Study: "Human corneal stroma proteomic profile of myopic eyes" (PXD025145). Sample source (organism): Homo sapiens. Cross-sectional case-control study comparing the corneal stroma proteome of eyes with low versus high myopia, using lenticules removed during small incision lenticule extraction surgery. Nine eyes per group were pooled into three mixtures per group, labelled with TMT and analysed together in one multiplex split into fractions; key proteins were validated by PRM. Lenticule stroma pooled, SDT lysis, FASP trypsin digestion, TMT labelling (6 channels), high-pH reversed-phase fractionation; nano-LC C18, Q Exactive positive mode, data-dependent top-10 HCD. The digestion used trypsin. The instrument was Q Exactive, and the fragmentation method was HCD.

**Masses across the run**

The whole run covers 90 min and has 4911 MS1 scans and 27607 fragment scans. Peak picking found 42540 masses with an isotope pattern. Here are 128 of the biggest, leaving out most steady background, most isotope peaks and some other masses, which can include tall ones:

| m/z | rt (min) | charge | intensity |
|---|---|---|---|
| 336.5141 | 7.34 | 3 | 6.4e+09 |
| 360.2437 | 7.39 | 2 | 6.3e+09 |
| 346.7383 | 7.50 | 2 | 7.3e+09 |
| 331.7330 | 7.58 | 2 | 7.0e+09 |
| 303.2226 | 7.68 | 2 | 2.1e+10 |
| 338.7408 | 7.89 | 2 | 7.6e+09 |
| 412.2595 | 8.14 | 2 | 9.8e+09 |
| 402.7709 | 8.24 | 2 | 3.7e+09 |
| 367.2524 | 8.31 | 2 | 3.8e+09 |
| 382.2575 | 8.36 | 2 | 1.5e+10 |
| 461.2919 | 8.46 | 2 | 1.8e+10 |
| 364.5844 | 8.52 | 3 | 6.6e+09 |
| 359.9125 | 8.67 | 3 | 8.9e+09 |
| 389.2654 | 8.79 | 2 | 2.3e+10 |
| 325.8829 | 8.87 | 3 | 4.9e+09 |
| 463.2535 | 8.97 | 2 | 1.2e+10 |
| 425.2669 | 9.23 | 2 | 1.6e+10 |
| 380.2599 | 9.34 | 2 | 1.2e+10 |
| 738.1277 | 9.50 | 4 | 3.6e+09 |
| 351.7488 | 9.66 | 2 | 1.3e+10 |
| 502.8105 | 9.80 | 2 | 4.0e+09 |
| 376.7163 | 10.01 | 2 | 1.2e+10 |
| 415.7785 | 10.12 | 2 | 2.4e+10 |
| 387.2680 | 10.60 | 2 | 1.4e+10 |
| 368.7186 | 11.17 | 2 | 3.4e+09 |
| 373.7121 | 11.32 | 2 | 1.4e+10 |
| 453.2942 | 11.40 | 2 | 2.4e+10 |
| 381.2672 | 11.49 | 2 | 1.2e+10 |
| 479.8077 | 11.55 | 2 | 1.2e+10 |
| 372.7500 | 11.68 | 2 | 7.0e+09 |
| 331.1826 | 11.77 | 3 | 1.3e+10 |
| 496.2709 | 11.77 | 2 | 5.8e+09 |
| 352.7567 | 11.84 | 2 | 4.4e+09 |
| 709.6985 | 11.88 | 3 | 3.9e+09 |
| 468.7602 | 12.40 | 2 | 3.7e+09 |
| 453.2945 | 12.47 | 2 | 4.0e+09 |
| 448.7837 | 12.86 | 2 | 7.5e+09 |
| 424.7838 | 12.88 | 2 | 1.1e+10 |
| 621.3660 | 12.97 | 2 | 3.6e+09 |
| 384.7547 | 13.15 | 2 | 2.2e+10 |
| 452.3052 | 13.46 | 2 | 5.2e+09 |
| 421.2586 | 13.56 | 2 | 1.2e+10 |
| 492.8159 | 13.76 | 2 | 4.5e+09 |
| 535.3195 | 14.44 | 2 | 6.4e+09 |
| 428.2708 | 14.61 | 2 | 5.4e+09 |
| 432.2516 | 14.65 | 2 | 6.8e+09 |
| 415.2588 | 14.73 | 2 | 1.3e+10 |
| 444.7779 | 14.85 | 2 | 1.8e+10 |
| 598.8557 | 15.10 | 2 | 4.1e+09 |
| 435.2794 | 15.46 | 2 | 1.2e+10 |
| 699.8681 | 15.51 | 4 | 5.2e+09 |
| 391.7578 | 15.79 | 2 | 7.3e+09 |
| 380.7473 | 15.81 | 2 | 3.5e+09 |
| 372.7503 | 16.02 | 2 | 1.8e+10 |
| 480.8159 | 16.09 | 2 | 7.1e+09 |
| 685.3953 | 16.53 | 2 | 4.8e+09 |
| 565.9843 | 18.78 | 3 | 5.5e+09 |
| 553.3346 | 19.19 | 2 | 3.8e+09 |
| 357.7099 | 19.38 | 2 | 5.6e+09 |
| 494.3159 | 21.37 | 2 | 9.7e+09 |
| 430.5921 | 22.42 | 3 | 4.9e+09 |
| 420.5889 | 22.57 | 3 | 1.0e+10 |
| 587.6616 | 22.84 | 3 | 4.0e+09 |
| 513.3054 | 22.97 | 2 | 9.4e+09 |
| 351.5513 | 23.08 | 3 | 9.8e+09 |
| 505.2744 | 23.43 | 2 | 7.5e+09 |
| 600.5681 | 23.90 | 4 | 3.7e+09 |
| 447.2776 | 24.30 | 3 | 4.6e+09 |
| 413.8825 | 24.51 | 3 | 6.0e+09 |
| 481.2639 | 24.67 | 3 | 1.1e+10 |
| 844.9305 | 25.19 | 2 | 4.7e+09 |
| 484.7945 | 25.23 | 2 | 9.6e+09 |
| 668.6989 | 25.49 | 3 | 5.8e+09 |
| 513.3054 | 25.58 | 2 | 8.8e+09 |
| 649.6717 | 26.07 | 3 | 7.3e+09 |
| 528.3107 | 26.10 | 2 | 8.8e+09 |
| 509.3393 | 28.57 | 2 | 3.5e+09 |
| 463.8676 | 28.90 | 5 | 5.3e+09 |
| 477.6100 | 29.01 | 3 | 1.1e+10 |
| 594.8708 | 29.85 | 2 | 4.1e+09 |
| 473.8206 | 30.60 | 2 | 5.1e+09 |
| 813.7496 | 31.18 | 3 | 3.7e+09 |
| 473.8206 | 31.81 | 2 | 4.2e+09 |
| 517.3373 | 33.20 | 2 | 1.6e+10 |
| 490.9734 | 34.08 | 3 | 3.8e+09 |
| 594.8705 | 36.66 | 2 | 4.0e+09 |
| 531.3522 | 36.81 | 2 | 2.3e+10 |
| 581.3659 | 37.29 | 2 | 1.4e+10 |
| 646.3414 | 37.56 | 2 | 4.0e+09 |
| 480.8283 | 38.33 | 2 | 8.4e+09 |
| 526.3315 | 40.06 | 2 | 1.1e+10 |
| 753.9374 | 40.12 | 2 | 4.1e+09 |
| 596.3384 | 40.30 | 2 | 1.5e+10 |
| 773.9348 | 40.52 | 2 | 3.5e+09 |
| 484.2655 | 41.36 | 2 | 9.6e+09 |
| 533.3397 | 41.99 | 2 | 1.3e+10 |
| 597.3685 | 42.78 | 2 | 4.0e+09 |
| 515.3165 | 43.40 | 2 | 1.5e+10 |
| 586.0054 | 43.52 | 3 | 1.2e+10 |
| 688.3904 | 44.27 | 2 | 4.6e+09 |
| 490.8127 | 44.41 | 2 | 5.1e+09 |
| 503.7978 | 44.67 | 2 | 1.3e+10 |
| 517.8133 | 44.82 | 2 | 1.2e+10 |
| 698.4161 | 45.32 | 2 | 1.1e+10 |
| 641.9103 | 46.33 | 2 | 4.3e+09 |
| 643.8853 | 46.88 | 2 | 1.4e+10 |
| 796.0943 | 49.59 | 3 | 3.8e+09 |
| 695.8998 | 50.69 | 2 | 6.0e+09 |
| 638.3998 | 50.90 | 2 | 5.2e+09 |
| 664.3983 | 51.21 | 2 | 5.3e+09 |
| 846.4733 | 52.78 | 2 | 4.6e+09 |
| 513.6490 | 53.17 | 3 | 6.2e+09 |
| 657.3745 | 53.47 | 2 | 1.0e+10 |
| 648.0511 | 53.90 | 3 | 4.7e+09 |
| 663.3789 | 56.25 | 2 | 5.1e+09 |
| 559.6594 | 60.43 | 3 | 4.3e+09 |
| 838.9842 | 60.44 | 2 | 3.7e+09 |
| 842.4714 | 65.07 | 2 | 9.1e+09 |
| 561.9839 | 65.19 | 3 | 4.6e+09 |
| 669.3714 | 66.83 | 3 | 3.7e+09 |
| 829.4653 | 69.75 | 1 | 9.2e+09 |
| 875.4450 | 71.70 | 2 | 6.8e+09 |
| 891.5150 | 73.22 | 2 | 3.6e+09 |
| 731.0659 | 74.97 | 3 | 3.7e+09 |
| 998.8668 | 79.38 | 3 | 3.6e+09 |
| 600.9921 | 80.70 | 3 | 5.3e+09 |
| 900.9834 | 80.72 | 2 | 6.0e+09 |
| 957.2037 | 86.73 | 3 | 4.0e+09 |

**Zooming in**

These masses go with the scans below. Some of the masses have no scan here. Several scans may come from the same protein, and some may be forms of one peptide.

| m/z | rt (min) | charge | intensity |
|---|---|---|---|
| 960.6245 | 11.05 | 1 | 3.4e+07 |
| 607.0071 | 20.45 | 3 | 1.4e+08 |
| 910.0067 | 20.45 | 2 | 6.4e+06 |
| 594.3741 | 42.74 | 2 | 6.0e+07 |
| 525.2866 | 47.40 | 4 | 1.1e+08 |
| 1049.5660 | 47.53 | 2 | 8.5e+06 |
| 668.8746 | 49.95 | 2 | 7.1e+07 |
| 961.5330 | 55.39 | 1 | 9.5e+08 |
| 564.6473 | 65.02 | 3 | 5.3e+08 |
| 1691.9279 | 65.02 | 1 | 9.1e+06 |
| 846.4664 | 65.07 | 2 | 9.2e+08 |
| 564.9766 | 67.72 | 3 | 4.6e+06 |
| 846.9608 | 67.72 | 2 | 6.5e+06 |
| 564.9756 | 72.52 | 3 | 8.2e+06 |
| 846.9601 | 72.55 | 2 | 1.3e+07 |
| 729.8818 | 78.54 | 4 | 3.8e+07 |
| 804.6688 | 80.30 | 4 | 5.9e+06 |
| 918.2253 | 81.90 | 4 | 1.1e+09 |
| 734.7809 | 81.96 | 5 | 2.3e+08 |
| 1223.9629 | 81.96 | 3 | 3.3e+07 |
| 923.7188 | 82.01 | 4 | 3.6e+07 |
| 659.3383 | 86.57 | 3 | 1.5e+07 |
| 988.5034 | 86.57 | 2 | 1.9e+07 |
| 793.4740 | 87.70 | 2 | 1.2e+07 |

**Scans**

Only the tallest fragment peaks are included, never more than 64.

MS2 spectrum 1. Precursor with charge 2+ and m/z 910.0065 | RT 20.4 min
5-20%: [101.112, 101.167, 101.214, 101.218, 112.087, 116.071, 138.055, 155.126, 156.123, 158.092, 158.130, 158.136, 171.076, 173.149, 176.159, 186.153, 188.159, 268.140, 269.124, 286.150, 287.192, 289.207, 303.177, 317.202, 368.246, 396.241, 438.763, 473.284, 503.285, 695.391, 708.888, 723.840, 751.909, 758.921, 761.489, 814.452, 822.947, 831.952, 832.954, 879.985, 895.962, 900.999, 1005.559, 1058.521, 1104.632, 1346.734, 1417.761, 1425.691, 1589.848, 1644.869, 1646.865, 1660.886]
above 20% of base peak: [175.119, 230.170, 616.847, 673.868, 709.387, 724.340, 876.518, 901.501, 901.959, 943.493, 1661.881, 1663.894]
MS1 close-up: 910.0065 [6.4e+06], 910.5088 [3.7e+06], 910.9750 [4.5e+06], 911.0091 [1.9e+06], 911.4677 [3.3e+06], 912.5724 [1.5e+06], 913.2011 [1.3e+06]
Assignments: 175.119 (y1 +R), 303.177 (y2 +Q), 473.284 (y4 +AV), 814.452 (y7 +VQN), 943.493 (y8 +E), 1058.521 (y9 +D), 751.909 (y11^2 +SK(tmt)), 317.202 (b1 +(tmt)-S), 761.489 (b3 +SK(tmt)), 876.518 (b4 +D), 1005.559 (b5 +E), 1104.632 (b6 +V), 616.847 (b7^2 +Q), 1346.734 (b8 +N), 673.868 (b8^2), 1417.761 (b9 +A), 709.387 (b9^2), 758.921 (b10^2 +V), 822.947 (b11^2 +Q), 158.092 (y1-NH3), 286.150 (y2-NH3), 289.207 (a1), 900.999 (precursor-H2O^2), 901.501 (precursor-NH3^2), 112.087 (imm. R-NH3), 230.170 (whole tag)
Peptide call: (tmt)-SSK(tmt)DEVQNAVQR
Estimated confidence: 99%
Source protein: Collagen alpha-3(VI) chain (COL6A3, P12111)

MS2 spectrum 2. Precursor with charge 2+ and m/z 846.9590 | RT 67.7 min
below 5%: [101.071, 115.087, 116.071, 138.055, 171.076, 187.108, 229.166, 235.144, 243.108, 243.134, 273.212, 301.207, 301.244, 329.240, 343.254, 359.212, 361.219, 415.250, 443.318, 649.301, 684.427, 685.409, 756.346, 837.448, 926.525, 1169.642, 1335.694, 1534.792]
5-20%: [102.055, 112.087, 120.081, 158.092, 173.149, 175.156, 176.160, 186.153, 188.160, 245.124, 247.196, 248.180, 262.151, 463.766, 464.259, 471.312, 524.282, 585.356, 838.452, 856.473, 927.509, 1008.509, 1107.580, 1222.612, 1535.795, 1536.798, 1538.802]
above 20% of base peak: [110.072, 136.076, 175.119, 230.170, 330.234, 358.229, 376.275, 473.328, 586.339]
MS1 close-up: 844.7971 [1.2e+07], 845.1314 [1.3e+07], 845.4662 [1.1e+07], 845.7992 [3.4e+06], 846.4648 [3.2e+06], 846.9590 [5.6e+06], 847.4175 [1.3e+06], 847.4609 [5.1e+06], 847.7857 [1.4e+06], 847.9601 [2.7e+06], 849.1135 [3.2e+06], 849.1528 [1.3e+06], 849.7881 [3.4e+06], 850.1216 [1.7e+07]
Assignments: 175.119 (y1 +R), 262.151 (y2 +S), 361.219 (y3 +V), 524.282 (y4 +Y), 837.448 (y7 +ALE), 1008.509 (y9 +GN), 1107.580 (y10 +V), 1222.612 (y11 +N(deam)), 1335.694 (y12 +I), 358.229 (b1 +(tmt)-Q), 471.312 (b2 +I), 586.339 (b3 +N(deam)), 685.409 (b4 +V), 856.473 (b6 +GN), 927.509 (b7 +A), 1169.642 (b9 +LE), 158.092 (y1-NH3), 245.124 (y2-NH3), 330.234 (a1), 443.318 (a2), 838.452 (precursor-NH3^2), 187.108 (int VS), 243.108 (int GNA), 243.134 (int LE), 101.071 (imm. Q), 102.055 (imm. E), 112.087 (imm. R-NH3), 136.076 (imm. Y), 230.170 (whole tag)
Peptide call: (tmt)-QIN(deam)VGNALEYVSR
Estimated confidence: 99%
Source protein: Collagen alpha-3(VI) chain (COL6A3, P12111)

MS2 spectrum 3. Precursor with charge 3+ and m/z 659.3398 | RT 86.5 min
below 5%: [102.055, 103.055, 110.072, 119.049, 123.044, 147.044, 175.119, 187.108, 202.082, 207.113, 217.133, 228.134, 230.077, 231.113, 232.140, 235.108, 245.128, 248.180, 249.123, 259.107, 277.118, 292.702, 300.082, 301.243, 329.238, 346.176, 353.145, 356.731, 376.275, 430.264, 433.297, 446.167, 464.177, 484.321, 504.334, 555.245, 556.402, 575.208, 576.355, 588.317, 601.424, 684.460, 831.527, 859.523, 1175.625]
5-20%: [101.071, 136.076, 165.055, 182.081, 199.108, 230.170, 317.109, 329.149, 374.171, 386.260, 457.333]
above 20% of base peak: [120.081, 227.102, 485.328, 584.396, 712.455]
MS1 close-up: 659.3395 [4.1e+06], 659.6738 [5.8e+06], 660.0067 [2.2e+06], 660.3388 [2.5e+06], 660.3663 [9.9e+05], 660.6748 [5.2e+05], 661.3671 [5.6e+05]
Assignments: 182.081 (y1 +Y), 329.149 (y2 +F), 555.245 (y4 +PE), 329.238 (b1 +(tmt)-V), 386.260 (b2 +G), 485.328 (b3 +V), 584.396 (b4 +V), 712.455 (b5 +Q), 859.523 (b6 +F), 1175.625 (b9 +SND), 301.243 (a1), 457.333 (a3), 556.402 (a4), 684.460 (a5), 831.527 (a6), 199.108 (int PE-CO), 202.082 (int SN), 207.113 (int FS-CO), 217.133 (int FP-CO), 227.102 (int PE), 228.134 (int VQ), 230.077 (int ND), 235.108 (int FS), 245.128 (int FP), 249.123 (int EF-CO), 259.107 (int EF-H2O), 277.118 (int EF), 317.109 (int SND), 374.171 (int FPE), 464.177 (int FSND), 101.071 (imm. Q), 102.055 (imm. E), 120.081 (imm. F), 136.076 (imm. Y), 230.170 (whole tag)
Peptide call: (tmt)-VGVVQFSNDVFPEFY
Estimated confidence: 99%
Source protein: Collagen alpha-3(VI) chain (COL6A3, P12111)

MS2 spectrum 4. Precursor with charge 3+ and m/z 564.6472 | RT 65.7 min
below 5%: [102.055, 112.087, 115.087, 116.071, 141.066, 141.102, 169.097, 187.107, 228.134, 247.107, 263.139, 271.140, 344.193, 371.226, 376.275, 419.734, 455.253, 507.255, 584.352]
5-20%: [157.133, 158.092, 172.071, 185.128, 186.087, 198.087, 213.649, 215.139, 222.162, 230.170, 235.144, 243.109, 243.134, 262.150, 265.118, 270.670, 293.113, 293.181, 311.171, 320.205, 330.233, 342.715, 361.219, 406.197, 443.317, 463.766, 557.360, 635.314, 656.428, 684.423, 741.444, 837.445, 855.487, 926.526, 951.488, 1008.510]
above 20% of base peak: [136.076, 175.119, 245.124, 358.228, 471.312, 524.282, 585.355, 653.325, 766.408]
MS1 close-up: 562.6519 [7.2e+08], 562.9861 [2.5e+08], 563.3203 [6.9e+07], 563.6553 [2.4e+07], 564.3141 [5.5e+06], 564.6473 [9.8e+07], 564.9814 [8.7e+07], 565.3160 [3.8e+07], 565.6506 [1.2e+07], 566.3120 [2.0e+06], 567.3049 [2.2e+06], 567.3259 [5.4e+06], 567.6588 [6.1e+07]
Relative to scan 2, the neutral mass is about 0.98 Da lighter. Recurring here: scan 2's b1, b2, y1, y2, y3, y4, y7 and y9. Shifted by that mass: that scan's b3 to 585.355, b4 to 684.423, b6 to 855.487, b7 to 926.526.
Assignments: 175.119 (y1 +R), 262.150 (y2 +S), 361.219 (y3 +V), 524.282 (y4 +Y), 653.325 (y5 +E), 766.408 (y6 +L), 837.445 (y7 +A), 951.488 (y8 +N), 1008.510 (y9 +G), 358.228 (b1 +(tmt)-Q), 471.312 (b2 +I), 585.355 (b3 +N), 684.423 (b4 +V), 741.444 (b5 +G), 855.487 (b6 +N), 926.526 (b7 +A), 158.092 (y1-NH3), 245.124 (y2-NH3), 344.193 (y3-NH3), 507.255 (y4-NH3), 635.314 (y5-H2O), 330.233 (a1), 443.317 (a2), 557.360 (a3), 656.428 (a4), 157.133 (int AL-CO), 169.097 (int VS-H2O), 172.071 (int GN), 185.128 (int AL), 186.087 (int NA), 187.107 (int VS), 215.139 (int LE-CO), 228.134 (int IN), 235.144 (int YV-CO), 243.109 (int GNA), 243.134 (int LE), 263.139 (int YV), 265.118 (int EY-CO), 271.140 (int NVG), 293.113 (int EY), 406.197 (int LEY), 102.055 (imm. E), 112.087 (imm. R-NH3), 136.076 (imm. Y), 230.170 (whole tag)
Peptide call: (tmt)-QINVGNALEYVSR
Estimated confidence: 99%
Source protein: Collagen alpha-3(VI) chain (COL6A3, P12111)

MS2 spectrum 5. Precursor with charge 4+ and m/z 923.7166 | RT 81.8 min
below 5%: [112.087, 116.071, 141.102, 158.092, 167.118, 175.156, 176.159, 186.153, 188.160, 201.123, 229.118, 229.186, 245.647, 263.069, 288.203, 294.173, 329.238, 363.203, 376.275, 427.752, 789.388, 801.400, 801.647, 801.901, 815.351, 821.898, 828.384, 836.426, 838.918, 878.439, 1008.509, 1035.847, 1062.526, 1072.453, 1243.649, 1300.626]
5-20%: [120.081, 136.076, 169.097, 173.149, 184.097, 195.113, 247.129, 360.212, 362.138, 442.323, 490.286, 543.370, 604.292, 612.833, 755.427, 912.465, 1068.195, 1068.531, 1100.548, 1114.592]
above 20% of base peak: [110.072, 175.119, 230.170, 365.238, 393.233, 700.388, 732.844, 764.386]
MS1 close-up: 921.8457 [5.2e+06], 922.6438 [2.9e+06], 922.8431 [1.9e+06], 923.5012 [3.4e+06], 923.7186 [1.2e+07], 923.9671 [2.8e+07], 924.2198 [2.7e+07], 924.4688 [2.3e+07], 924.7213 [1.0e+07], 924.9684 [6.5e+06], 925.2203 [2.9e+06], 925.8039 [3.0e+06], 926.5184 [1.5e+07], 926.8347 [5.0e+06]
Assignments: 175.119 (y1 +R), 288.203 (y2 +I), 700.388 (y6), 912.465 (y8 +PD), 612.833 (y11^2 +GVR), 764.386 (y14^2 +SSE), 821.898 (y15^2 +D), 878.439 (y16^2 +I), 1008.509 (y18^2 +FL), 1114.592 (y20^2 +IV), 1035.847 (y29^3), 1068.195 (y30^3 +P), 801.400 (y30^4), 1100.548 (y31^3 +P), 393.233 (b1 +(tmt)-Y), 490.286 (b2 +P), 755.427 (b5 +PPA), 158.092 (y1-NH3), 365.238 (a1), 141.102 (int PA-CO), 167.118 (int PP-CO), 169.097 (int PA), 195.113 (int PP), 201.123 (int VE-CO), 229.118 (int VE), 363.203 (int PPPA), 110.072 (imm. H), 112.087 (imm. R-NH3), 120.081 (imm. F), 136.076 (imm. Y), 230.170 (whole tag), 801.647 (y30^4 iso1), 801.901 (y30^4 iso2), 1068.531 (y30^3 iso1)
Peptide call: (tmt)-YPPPAVESDAADIVFLIDSSEGVRPDGFAHIR with a sodium ion in place of a proton (+21.982 Da) (unlocalised)
Estimated confidence: 40%
Source protein: Collagen alpha-3(VI) chain (COL6A3, P12111), if the peptide is right

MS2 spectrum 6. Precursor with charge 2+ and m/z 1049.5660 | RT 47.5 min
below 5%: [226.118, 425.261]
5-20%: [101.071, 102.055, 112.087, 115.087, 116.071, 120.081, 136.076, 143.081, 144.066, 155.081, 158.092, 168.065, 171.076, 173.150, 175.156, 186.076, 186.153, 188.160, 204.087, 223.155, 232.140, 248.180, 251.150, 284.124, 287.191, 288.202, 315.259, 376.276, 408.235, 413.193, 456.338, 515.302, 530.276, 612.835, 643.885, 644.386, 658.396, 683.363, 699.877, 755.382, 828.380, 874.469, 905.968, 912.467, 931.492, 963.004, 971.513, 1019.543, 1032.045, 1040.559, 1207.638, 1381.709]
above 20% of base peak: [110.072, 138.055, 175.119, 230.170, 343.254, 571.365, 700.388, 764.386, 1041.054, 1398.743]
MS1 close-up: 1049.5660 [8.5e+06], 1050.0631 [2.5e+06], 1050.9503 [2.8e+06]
Assignments: 175.119 (y1 +R), 288.202 (y2 +I), 425.261 (y3 +H), 700.388 (y6 +GFA), 912.467 (y8 +PD), 612.835 (y11^2 +GVR), 764.386 (y14^2 +SSE), 343.254 (b1 +(tmt)-L), 456.338 (b2 +I), 571.365 (b3 +D), 658.396 (b4 +S), 874.469 (b6 +SE), 931.492 (b7 +G), 1398.743 (b11), 699.877 (b11^2), 905.968 (b15^2), 158.092 (y1-NH3), 408.235 (y3-NH3), 683.363 (y6-NH3), 1207.638 (y11-NH3), 755.382 (y14-H2O^2), 1381.709 (b11-NH3), 315.259 (a1), 1040.559 (precursor-H2O^2), 1041.054 (precursor-NH3^2), 223.155 (int HI-CO), 251.150 (int HI), 413.193 (int GFAH), 102.055 (imm. E), 110.072 (imm. H), 112.087 (imm. R-NH3), 120.081 (imm. F), 230.170 (whole tag)
Peptide call: (tmt)-LIDSSEGVRPDGFAHIR
Estimated confidence: 99%
Source protein: Collagen alpha-3(VI) chain (COL6A3, P12111)

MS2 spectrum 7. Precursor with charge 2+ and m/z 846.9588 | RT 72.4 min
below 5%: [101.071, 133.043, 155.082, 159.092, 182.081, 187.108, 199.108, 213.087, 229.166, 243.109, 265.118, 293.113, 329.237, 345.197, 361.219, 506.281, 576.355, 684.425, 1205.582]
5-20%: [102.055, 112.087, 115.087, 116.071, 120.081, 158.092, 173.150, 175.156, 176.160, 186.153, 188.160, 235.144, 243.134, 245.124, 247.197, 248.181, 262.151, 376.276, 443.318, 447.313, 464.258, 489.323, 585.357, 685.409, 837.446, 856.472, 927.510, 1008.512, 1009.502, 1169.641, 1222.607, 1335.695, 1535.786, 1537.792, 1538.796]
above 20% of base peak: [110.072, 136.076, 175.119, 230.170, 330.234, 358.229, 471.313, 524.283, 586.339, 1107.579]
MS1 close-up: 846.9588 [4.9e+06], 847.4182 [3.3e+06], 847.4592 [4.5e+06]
Same precursor as scan 2, but 5 min later. Recurring here: scan 2's y2, y3, y4, y7, y9, y10, y11 and y12.
Assignments: 175.119 (y1 +R), 262.151 (y2 +S), 361.219 (y3 +V), 524.283 (y4 +Y), 837.446 (y7 +ALE), 1008.512 (y9 +GN), 1107.579 (y10 +V), 1222.607 (y11 +N(deam)), 1335.695 (y12 +I), 358.229 (b1 +(tmt)-Q), 471.313 (b2 +I), 586.339 (b3 +N(deam)), 685.409 (b4 +V), 856.472 (b6 +GN), 927.510 (b7 +A), 1169.641 (b9 +LE), 158.092 (y1-NH3), 245.124 (y2-NH3), 1205.582 (y11-NH3), 330.234 (a1), 443.318 (a2), 187.108 (int VS), 243.109 (int GNA), 243.134 (int LE), 265.118 (int EY-CO), 293.113 (int EY), 101.071 (imm. Q), 102.055 (imm. E), 112.087 (imm. R-NH3), 136.076 (imm. Y), 230.170 (whole tag)
Peptide call: (tmt)-QIN(deam)VGNALEYVSR
Estimated confidence: 99%
Source protein: Collagen alpha-3(VI) chain (COL6A3, P12111)

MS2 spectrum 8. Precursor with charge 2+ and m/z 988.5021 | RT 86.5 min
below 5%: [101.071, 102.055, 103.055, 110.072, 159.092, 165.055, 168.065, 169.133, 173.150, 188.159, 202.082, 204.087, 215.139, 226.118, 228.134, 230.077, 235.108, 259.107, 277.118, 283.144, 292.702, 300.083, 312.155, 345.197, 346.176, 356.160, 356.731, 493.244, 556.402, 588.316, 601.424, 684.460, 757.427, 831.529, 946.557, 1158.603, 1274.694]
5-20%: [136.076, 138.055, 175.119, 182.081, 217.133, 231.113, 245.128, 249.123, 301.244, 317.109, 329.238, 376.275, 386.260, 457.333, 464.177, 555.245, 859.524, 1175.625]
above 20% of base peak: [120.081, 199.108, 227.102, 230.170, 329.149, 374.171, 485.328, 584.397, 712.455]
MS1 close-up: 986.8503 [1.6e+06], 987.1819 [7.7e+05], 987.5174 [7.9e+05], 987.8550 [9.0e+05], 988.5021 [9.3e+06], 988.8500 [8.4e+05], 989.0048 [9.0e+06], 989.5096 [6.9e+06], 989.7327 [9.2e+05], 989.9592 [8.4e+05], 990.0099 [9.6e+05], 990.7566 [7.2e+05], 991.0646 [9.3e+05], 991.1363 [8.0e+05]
The same neutral mass as scan 3, at another charge and at about the same time. Recurring here: that scan's b3, b4, b5, b6, b9, y1, y2 and y4.
Assignments: 182.081 (y1 +Y), 329.149 (y2 +F), 555.245 (y4 +PE), 329.238 (b1 +(tmt)-V), 386.260 (b2 +G), 485.328 (b3 +V), 584.397 (b4 +V), 712.455 (b5 +Q), 859.524 (b6 +F), 946.557 (b7 +S), 1175.625 (b9 +ND), 1274.694 (b10 +V), 1158.603 (b9-NH3), 301.244 (a1), 457.333 (a3), 556.402 (a4), 684.460 (a5), 831.529 (a6), 199.108 (int PE-CO), 202.082 (int SN), 217.133 (int FP-CO), 227.102 (int PE), 228.134 (int VQ), 230.077 (int ND), 235.108 (int FS), 245.128 (int FP), 249.123 (int EF-CO), 259.107 (int EF-H2O), 277.118 (int EF), 317.109 (int SND), 356.160 (int FPE-H2O), 374.171 (int FPE), 464.177 (int FSND), 101.071 (imm. Q), 102.055 (imm. E), 120.081 (imm. F), 136.076 (imm. Y), 230.170 (whole tag)
Peptide call: (tmt)-VGVVQFSNDVFPEFY
Estimated confidence: 99%
Source protein: Collagen alpha-3(VI) chain (COL6A3, P12111)

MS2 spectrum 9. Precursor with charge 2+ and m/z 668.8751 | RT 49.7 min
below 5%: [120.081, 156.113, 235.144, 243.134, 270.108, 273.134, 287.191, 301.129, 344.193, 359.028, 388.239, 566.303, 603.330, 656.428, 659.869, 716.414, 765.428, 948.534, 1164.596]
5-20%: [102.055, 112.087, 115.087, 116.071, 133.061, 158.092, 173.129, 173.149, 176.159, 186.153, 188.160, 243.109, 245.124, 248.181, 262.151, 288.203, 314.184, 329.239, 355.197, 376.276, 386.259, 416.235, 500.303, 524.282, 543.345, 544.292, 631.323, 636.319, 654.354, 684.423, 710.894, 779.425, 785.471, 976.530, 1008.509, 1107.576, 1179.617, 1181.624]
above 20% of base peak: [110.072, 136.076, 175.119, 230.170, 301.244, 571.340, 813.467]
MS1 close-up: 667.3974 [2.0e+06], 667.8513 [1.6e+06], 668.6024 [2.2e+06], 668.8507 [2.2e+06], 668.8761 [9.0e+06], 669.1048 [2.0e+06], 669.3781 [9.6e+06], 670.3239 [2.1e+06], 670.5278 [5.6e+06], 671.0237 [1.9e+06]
Compared with scan 4, this peptide measures about 355.18 Da lighter. The peaks in common include scan 4's y1, y2, y4 and y9. Moved by the same mass: scan 4's b4 to 329.239 (b1 here), b5 to 386.259 (b2 here), b6 to 500.303 (b3 here), b7 to 571.340 (b4 here).
Assignments: 175.119 (y1 +R), 262.151 (y2 +S), 524.282 (y4 +YV), 1008.509 (y9), 329.239 (b1 +(tmt)-V), 386.259 (b2 +G), 500.303 (b3 +N), 571.340 (b4 +A), 684.423 (b5 +L), 813.467 (b6 +E), 976.530 (b7 +Y), 158.092 (y1-NH3), 245.124 (y2-NH3), 344.193 (y3-NH3), 301.244 (a1), 543.345 (a4), 656.428 (a5), 785.471 (a6), 948.534 (a7), 659.869 (precursor-H2O^2), 243.109 (int GNA), 243.134 (int LE), 102.055 (imm. E), 112.087 (imm. R-NH3), 136.076 (imm. Y), 230.170 (whole tag)
Peptide call: (tmt)-VGNALEYVSR
Estimated confidence: 99%
Source protein: Collagen alpha-3(VI) chain (COL6A3, P12111)

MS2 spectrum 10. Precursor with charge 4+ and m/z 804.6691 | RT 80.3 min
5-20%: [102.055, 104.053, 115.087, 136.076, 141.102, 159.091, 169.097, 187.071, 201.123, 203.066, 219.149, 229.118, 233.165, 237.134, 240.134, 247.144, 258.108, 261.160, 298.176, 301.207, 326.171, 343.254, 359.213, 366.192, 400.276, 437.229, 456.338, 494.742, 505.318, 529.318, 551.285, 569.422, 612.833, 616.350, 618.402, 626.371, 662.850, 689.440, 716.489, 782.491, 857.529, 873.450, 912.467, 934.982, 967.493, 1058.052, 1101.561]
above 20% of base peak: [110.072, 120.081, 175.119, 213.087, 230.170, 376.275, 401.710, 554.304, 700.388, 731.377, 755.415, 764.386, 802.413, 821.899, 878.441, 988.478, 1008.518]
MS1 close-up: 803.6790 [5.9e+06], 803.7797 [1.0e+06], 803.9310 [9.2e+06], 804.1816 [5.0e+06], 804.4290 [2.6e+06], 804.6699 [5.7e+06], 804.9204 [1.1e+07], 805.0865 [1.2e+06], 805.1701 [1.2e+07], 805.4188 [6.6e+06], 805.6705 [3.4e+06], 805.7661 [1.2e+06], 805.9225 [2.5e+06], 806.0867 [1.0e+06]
Relative to scan 6, the neutral mass is about 1117.53 Da heavier. Recurring here: that scan's y1, y6, y8, y11^2 and y14^2.
Assignments: 175.119 (y1 +R), 700.388 (y6), 912.467 (y8 +PD), 612.833 (y11^2 +GVR), 764.386 (y14^2 +SSE), 821.899 (y15^2 +D), 878.441 (y16^2 +I), 934.982 (y17^2 +L), 1008.518 (y18^2 +F), 1058.052 (y19^2 +V), 301.207 (b1 +(tmt)-A), 400.276 (b2 +V), 529.318 (b3 +E), 616.350 (b4 +S), 731.377 (b5 +D), 802.413 (b6 +A), 873.450 (b7 +A), 988.478 (b8 +D), 1101.561 (b9 +I), 187.071 (int DA), 201.123 (int VE-CO), 203.066 (int SD), 213.087 (int PD), 219.149 (int VF-CO), 229.118 (int VE), 233.165 (int FL-CO), 247.144 (int VF), 258.108 (int DAA), 261.160 (int FL), 102.055 (imm. E), 110.072 (imm. H), 120.081 (imm. F), 230.170 (whole tag)
Peptide call: (tmt)-AVESDAADIVFLIDSSEGVRPDGFAHIR
Estimated confidence: 99%
Source protein: Collagen alpha-3(VI) chain (COL6A3, P12111)

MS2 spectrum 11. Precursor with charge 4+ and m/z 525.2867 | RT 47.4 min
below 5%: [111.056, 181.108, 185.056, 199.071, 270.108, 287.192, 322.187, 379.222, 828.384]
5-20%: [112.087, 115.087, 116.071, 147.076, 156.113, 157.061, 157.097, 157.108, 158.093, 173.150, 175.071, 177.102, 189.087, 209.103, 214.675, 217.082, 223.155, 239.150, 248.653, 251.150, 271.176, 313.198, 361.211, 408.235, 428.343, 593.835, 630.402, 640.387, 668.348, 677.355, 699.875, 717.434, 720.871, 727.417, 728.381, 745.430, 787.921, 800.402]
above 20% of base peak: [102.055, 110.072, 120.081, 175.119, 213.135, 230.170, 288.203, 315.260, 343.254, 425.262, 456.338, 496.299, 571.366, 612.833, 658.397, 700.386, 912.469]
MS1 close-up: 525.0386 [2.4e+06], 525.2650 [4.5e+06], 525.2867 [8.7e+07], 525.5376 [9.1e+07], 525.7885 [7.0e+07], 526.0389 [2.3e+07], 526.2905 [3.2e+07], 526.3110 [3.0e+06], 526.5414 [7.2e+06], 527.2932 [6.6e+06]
The same neutral mass as scan 6, at another charge and at about the same time. Shared peaks include scan 6's b4, b11^2, y1, y2, y3, y6, y8 and y11^2.
Assignments: 175.119 (y1 +R), 288.203 (y2 +I), 425.262 (y3 +H), 213.135 (y3^2), 496.299 (y4 +A), 248.653 (y4^2), 322.187 (y5^2 +F), 700.386 (y6 +G), 912.469 (y8 +PD), 612.833 (y11^2 +GVR), 677.355 (y12^2 +E), 720.871 (y13^2 +S), 343.254 (b1 +(tmt)-L), 456.338 (b2 +I), 571.366 (b3 +D), 658.397 (b4 +S), 745.430 (b5 +S), 593.835 (b9^2), 699.875 (b11^2 +PD), 728.381 (b12^2 +G), 157.108 (y1-H2O), 158.093 (y1-NH3), 271.176 (y2-NH3), 408.235 (y3-NH3), 668.348 (y12-H2O^2), 640.387 (b4-H2O), 727.417 (b5-H2O), 315.260 (a1), 428.343 (a2), 630.402 (a4), 717.434 (a5), 147.076 (int SS-CO), 157.061 (int SS-H2O), 157.097 (int GV), 175.071 (int SS), 181.108 (int AH-CO), 189.087 (int SE-CO), 199.071 (int SE-H2O), 209.103 (int AH), 217.082 (int SE), 223.155 (int HI-CO), 251.150 (int HI), 270.108 (int PDG), 313.198 (int GVR), 102.055 (imm. E), 110.072 (imm. H), 112.087 (imm. R-NH3), 120.081 (imm. F), 230.170 (whole tag)
Peptide call: (tmt)-LIDSSEGVRPDGFAHIR
Estimated confidence: 99%
Source protein: Collagen alpha-3(VI) chain (COL6A3, P12111)

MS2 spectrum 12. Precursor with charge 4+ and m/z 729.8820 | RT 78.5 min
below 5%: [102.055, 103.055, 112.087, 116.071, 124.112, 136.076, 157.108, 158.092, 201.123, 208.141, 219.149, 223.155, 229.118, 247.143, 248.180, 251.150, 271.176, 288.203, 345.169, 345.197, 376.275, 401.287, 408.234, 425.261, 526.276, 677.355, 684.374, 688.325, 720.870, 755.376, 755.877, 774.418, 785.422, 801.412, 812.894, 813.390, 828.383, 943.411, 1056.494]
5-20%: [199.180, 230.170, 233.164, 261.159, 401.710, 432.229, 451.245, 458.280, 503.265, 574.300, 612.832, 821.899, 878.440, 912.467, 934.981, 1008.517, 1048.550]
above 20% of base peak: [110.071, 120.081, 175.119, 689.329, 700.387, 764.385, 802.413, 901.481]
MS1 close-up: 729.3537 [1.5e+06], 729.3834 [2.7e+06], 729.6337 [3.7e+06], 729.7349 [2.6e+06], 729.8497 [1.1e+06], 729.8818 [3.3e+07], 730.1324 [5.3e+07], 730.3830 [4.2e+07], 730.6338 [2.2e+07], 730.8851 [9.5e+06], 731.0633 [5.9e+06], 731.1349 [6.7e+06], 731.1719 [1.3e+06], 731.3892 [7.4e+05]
Compared with scan 10, the neutral mass is about 299.15 Da lighter. Recurring here: that scan's y6, y8, y11^2, y14^2, y15^2, y16^2, y17^2 and y18^2. Moved by the same mass: that scan's b5 to 432.229 (b2 here), b6 to 503.265 (b3 here), b7 to 574.300 (b4 here), b8 to 689.329 (b5 here), b9 to 802.413 (b6 here).
Assignments: 175.119 (y1 +R), 288.203 (y2 +I), 425.261 (y3 +H), 700.387 (y6 +GFA), 912.467 (y8 +PD), 612.832 (y11^2 +GVR), 677.355 (y12^2 +E), 720.870 (y13^2 +S), 764.385 (y14^2 +S), 821.899 (y15^2 +D), 878.440 (y16^2 +I), 934.981 (y17^2 +L), 1008.517 (y18^2 +F), 432.229 (b2 +(tmt)-SD), 503.265 (b3 +A), 574.300 (b4 +A), 689.329 (b5 +D), 802.413 (b6 +I), 901.481 (b7 +V), 1048.550 (b8 +F), 157.108 (y1-H2O), 158.092 (y1-NH3), 271.176 (y2-NH3), 408.234 (y3-NH3), 526.276 (y9-NH3^2), 755.376 (y14-H2O^2), 755.877 (y14-NH3^2), 812.894 (y15-H2O^2), 813.390 (y15-NH3^2), 774.418 (a6), 201.123 (int DI-CO), 219.149 (int VF-CO), 223.155 (int HI-CO), 229.118 (int DI), 233.164 (int FL-CO), 247.143 (int VF), 251.150 (int HI), 261.159 (int FL), 102.055 (imm. E), 110.071 (imm. H), 112.087 (imm. R-NH3), 120.081 (imm. F), 230.170 (whole tag)
Peptide call: (tmt)-SDAADIVFLIDSSEGVRPDGFAHIR
Estimated confidence: 98%
Source protein: Collagen alpha-3(VI) chain (COL6A3, P12111)

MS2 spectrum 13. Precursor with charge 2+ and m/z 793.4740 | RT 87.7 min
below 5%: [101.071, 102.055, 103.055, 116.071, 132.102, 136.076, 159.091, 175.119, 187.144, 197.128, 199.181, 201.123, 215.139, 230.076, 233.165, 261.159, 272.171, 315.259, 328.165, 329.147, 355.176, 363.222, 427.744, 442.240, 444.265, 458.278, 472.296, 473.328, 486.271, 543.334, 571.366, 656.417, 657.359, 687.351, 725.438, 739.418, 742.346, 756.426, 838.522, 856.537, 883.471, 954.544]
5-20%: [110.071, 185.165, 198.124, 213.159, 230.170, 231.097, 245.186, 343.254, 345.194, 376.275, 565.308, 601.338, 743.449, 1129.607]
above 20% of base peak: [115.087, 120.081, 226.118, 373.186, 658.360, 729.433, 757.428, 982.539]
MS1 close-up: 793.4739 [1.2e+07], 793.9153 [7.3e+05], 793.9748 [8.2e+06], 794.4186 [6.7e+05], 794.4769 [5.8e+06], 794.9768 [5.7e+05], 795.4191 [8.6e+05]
Assignments: 132.102 (y1 +I), 245.186 (y2 +L), 343.254 (b1 +(tmt)-I), 472.296 (b2 +E), 601.338 (b3 +E), 658.360 (b4 +G), 757.428 (b5 +V), 982.539 (b7 +PQ), 1129.607 (b8 +F), 739.418 (b5-H2O), 315.259 (a1), 729.433 (a5), 954.544 (a7), 185.165 (int LV-CO), 197.128 (int VP), 198.124 (int PQ-CO), 213.159 (int LV), 226.118 (int PQ), 233.165 (int FL-CO), 261.159 (int FL), 373.186 (int PQF), 486.271 (int PQFL), 101.071 (imm. Q), 102.055 (imm. E), 120.081 (imm. F), 230.170 (whole tag)
Peptide call: (tmt)-IEEGVPQFLVLI
Estimated confidence: 99%
Source protein: Collagen alpha-3(VI) chain (COL6A3, P12111)

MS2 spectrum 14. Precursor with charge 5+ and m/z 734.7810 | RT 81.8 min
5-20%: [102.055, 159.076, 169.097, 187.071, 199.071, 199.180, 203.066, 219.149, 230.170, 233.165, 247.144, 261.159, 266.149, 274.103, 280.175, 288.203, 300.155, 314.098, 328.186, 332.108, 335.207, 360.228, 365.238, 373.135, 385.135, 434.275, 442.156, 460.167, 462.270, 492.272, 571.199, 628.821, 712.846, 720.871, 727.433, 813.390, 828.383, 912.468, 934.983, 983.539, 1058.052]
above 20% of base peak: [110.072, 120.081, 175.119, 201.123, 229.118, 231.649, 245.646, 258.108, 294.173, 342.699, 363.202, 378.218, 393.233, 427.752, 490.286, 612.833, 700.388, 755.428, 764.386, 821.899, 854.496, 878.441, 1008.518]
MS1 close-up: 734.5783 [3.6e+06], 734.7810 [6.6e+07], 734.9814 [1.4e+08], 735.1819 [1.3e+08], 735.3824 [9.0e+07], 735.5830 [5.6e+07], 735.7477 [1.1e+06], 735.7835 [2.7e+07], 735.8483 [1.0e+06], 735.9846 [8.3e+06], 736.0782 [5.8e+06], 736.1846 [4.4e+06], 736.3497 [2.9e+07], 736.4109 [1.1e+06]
Compared with scan 10, the neutral mass is about 454.22 Da heavier. Shared peaks include scan 10's y8, y11^2, y14^2, y15^2, y16^2, y17^2, y18^2 and y19^2. Shifted by that mass: that scan's b1 to 755.428 (b5 here), b2 to 854.496 (b6 here), b3 to 983.539 (b7 here).
Assignments: 175.119 (y1 +R), 288.203 (y2 +I), 700.388 (y6), 912.468 (y8 +PD), 612.833 (y11^2 +GVR), 720.871 (y13^2 +SE), 764.386 (y14^2 +S), 821.899 (y15^2 +D), 878.441 (y16^2 +I), 934.983 (y17^2 +L), 1008.518 (y18^2 +F), 1058.052 (y19^2 +V), 393.233 (b1 +(tmt)-Y), 490.286 (b2 +P), 755.428 (b5 +PPA), 854.496 (b6 +V), 983.539 (b7 +E), 813.390 (y15-NH3^2), 365.238 (a1), 727.433 (a5), 159.076 (int DA-CO), 169.097 (int PA), 187.071 (int DA), 201.123 (int VE-CO), 203.066 (int SD), 219.149 (int VF-CO), 229.118 (int VE), 233.165 (int FL-CO), 247.144 (int VF), 258.108 (int DAA), 261.159 (int FL), 266.149 (int PPA), 274.103 (int SDA), 300.155 (int AVE), 314.098 (int ESD-H2O), 328.186 (int DIV), 332.108 (int ESD), 360.228 (int IVF), 363.202 (int PPPA), 373.135 (int DAAD), 462.270 (int PPPAV), 102.055 (imm. E), 110.072 (imm. H), 120.081 (imm. F), 230.170 (whole tag)
Peptide call: (tmt)-YPPPAVESDAADIVFLIDSSEGVRPDGFAHIR
Estimated confidence: 99%
Source protein: Collagen alpha-3(VI) chain (COL6A3, P12111)

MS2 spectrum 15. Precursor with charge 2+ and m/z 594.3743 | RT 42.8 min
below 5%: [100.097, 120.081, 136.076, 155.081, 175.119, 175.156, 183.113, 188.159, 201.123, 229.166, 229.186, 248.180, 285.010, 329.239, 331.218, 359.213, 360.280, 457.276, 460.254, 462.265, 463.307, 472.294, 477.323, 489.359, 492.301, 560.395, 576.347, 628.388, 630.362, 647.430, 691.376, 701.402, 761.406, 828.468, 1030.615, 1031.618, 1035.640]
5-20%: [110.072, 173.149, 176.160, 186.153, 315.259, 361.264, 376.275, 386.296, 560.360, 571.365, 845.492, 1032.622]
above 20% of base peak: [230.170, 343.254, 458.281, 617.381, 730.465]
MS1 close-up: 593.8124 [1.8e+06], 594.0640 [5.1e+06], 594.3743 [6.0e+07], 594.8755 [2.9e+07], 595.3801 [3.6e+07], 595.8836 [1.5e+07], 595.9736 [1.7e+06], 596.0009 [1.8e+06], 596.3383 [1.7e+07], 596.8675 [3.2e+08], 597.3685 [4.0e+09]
Assignments: 376.275 (y1 +K(tmt)), 463.307 (y2 +S), 560.360 (y3 +P), 617.381 (y4 +G), 730.465 (y5 +I), 845.492 (y6 +N(deam)), 343.254 (b1 +(tmt)-L), 458.281 (b2 +N(deam)), 571.365 (b3 +I), 628.388 (b4 +G), 828.468 (y6-NH3), 315.259 (a1), 155.081 (int GP), 230.170 (whole tag)
Peptide call: (tmt)-LN(deam)IGPSK(tmt)
Estimated confidence: 99%
Source protein: Collagen alpha-3(VI) chain (COL6A3, P12111)

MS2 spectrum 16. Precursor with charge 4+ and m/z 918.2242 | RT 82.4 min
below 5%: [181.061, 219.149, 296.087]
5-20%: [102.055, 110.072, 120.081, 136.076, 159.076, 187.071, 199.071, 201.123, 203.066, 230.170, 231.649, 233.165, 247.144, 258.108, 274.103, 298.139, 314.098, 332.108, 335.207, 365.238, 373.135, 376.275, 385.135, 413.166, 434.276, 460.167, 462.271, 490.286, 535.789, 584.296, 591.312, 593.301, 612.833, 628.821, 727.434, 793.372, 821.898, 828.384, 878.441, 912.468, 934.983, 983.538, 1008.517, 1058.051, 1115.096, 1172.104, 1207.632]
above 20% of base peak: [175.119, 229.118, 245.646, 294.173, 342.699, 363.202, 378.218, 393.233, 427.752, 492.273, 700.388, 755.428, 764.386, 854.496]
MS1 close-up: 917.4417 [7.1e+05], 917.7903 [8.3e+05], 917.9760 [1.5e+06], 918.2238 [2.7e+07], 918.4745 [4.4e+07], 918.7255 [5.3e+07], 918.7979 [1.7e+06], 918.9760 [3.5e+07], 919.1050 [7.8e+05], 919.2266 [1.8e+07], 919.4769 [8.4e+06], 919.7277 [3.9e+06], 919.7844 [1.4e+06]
Same neutral mass as scan 14, in a different charge state. The peaks in common include scan 14's y8, y11^2, y14^2, y15^2, y16^2, y17^2, y18^2 and y19^2.
Assignments: 175.119 (y1 +R), 700.388 (y6), 912.468 (y8 +PD), 612.833 (y11^2 +GVR), 764.386 (y14^2 +SSE), 821.898 (y15^2 +D), 878.441 (y16^2 +I), 934.983 (y17^2 +L), 1008.517 (y18^2 +F), 1058.051 (y19^2 +V), 1172.104 (y21^2 +DI), 1207.632 (y22^2 +A), 393.233 (b1 +(tmt)-Y), 490.286 (b2 +P), 755.428 (b5 +PPA), 854.496 (b6 +V), 983.538 (b7 +E), 365.238 (a1), 727.434 (a5), 159.076 (int DA-CO), 187.071 (int DA), 201.123 (int VE-CO), 203.066 (int SD), 219.149 (int VF-CO), 229.118 (int VE), 247.144 (int VF), 258.108 (int DAA), 274.103 (int SDA), 314.098 (int ESD-H2O), 332.108 (int ESD), 363.202 (int PPPA), 373.135 (int DAAD), 462.271 (int PPPAV), 591.312 (int PPPAVE), 102.055 (imm. E), 110.072 (imm. H), 120.081 (imm. F), 136.076 (imm. Y), 230.170 (whole tag)
Peptide call: (tmt)-YPPPAVESDAADIVFLIDSSEGVRPDGFAHIR
Estimated confidence: 99%
Source protein: Collagen alpha-3(VI) chain (COL6A3, P12111)

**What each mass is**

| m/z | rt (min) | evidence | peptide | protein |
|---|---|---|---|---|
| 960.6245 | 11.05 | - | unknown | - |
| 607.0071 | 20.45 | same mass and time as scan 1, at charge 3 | (tmt)-SSK(tmt)DEVQNAVQR | COL6A3 |
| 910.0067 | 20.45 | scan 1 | (tmt)-SSK(tmt)DEVQNAVQR | COL6A3 |
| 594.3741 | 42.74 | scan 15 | (tmt)-LN(deam)IGPSK(tmt) | COL6A3 |
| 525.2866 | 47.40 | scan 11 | (tmt)-LIDSSEGVRPDGFAHIR | COL6A3 |
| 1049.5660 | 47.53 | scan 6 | (tmt)-LIDSSEGVRPDGFAHIR | COL6A3 |
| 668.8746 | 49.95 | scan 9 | (tmt)-VGNALEYVSR | COL6A3 |
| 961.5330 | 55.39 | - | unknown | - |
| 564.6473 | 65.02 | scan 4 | (tmt)-QINVGNALEYVSR | COL6A3 |
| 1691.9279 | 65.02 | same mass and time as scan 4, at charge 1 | (tmt)-QINVGNALEYVSR | COL6A3 |
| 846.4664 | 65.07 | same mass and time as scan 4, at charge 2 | (tmt)-QINVGNALEYVSR | COL6A3 |
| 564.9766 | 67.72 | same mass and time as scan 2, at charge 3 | (tmt)-QIN(deam)VGNALEYVSR | COL6A3 |
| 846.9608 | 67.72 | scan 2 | (tmt)-QIN(deam)VGNALEYVSR | COL6A3 |
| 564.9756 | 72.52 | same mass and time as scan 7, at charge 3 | (tmt)-QIN(deam)VGNALEYVSR | COL6A3 |
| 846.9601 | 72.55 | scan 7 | (tmt)-QIN(deam)VGNALEYVSR | COL6A3 |
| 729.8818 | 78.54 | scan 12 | (tmt)-SDAADIVFLIDSSEGVRPDGFAHIR | COL6A3 |
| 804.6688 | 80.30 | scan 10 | (tmt)-AVESDAADIVFLIDSSEGVRPDGFAHIR | COL6A3 |
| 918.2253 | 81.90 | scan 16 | (tmt)-YPPPAVESDAADIVFLIDSSEGVRPDGFAHIR | COL6A3 |
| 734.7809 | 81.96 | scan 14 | (tmt)-YPPPAVESDAADIVFLIDSSEGVRPDGFAHIR | COL6A3 |
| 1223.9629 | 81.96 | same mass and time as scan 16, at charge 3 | (tmt)-YPPPAVESDAADIVFLIDSSEGVRPDGFAHIR | COL6A3 |
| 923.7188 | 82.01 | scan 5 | (tmt)-YPPPAVESDAADIVFLIDSSEGVRPDGFAHIR with a sodium ion in place of a proton (+21.982 Da) (unlocalised) (only a guess) | COL6A3, if the peptide is right |
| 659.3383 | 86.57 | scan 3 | (tmt)-VGVVQFSNDVFPEFY | COL6A3 |
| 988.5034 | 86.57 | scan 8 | (tmt)-VGVVQFSNDVFPEFY | COL6A3 |
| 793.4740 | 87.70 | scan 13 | (tmt)-IEEGVPQFLVLI | COL6A3 |

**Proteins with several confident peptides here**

- Scans 1, 2, 3, 4, 6, 7, 8, 9, 10, 11, 12, 13, 14, 15 and 16: 10 peptides of Collagen alpha-3(VI) chain (COL6A3, P12111). These scans cover residues 1290-1301, 1309-1321, 1332-1343, 1425-1456, 1466-1472 and 1475-1489 of its 3177 residues. Scan 5 may belong here too.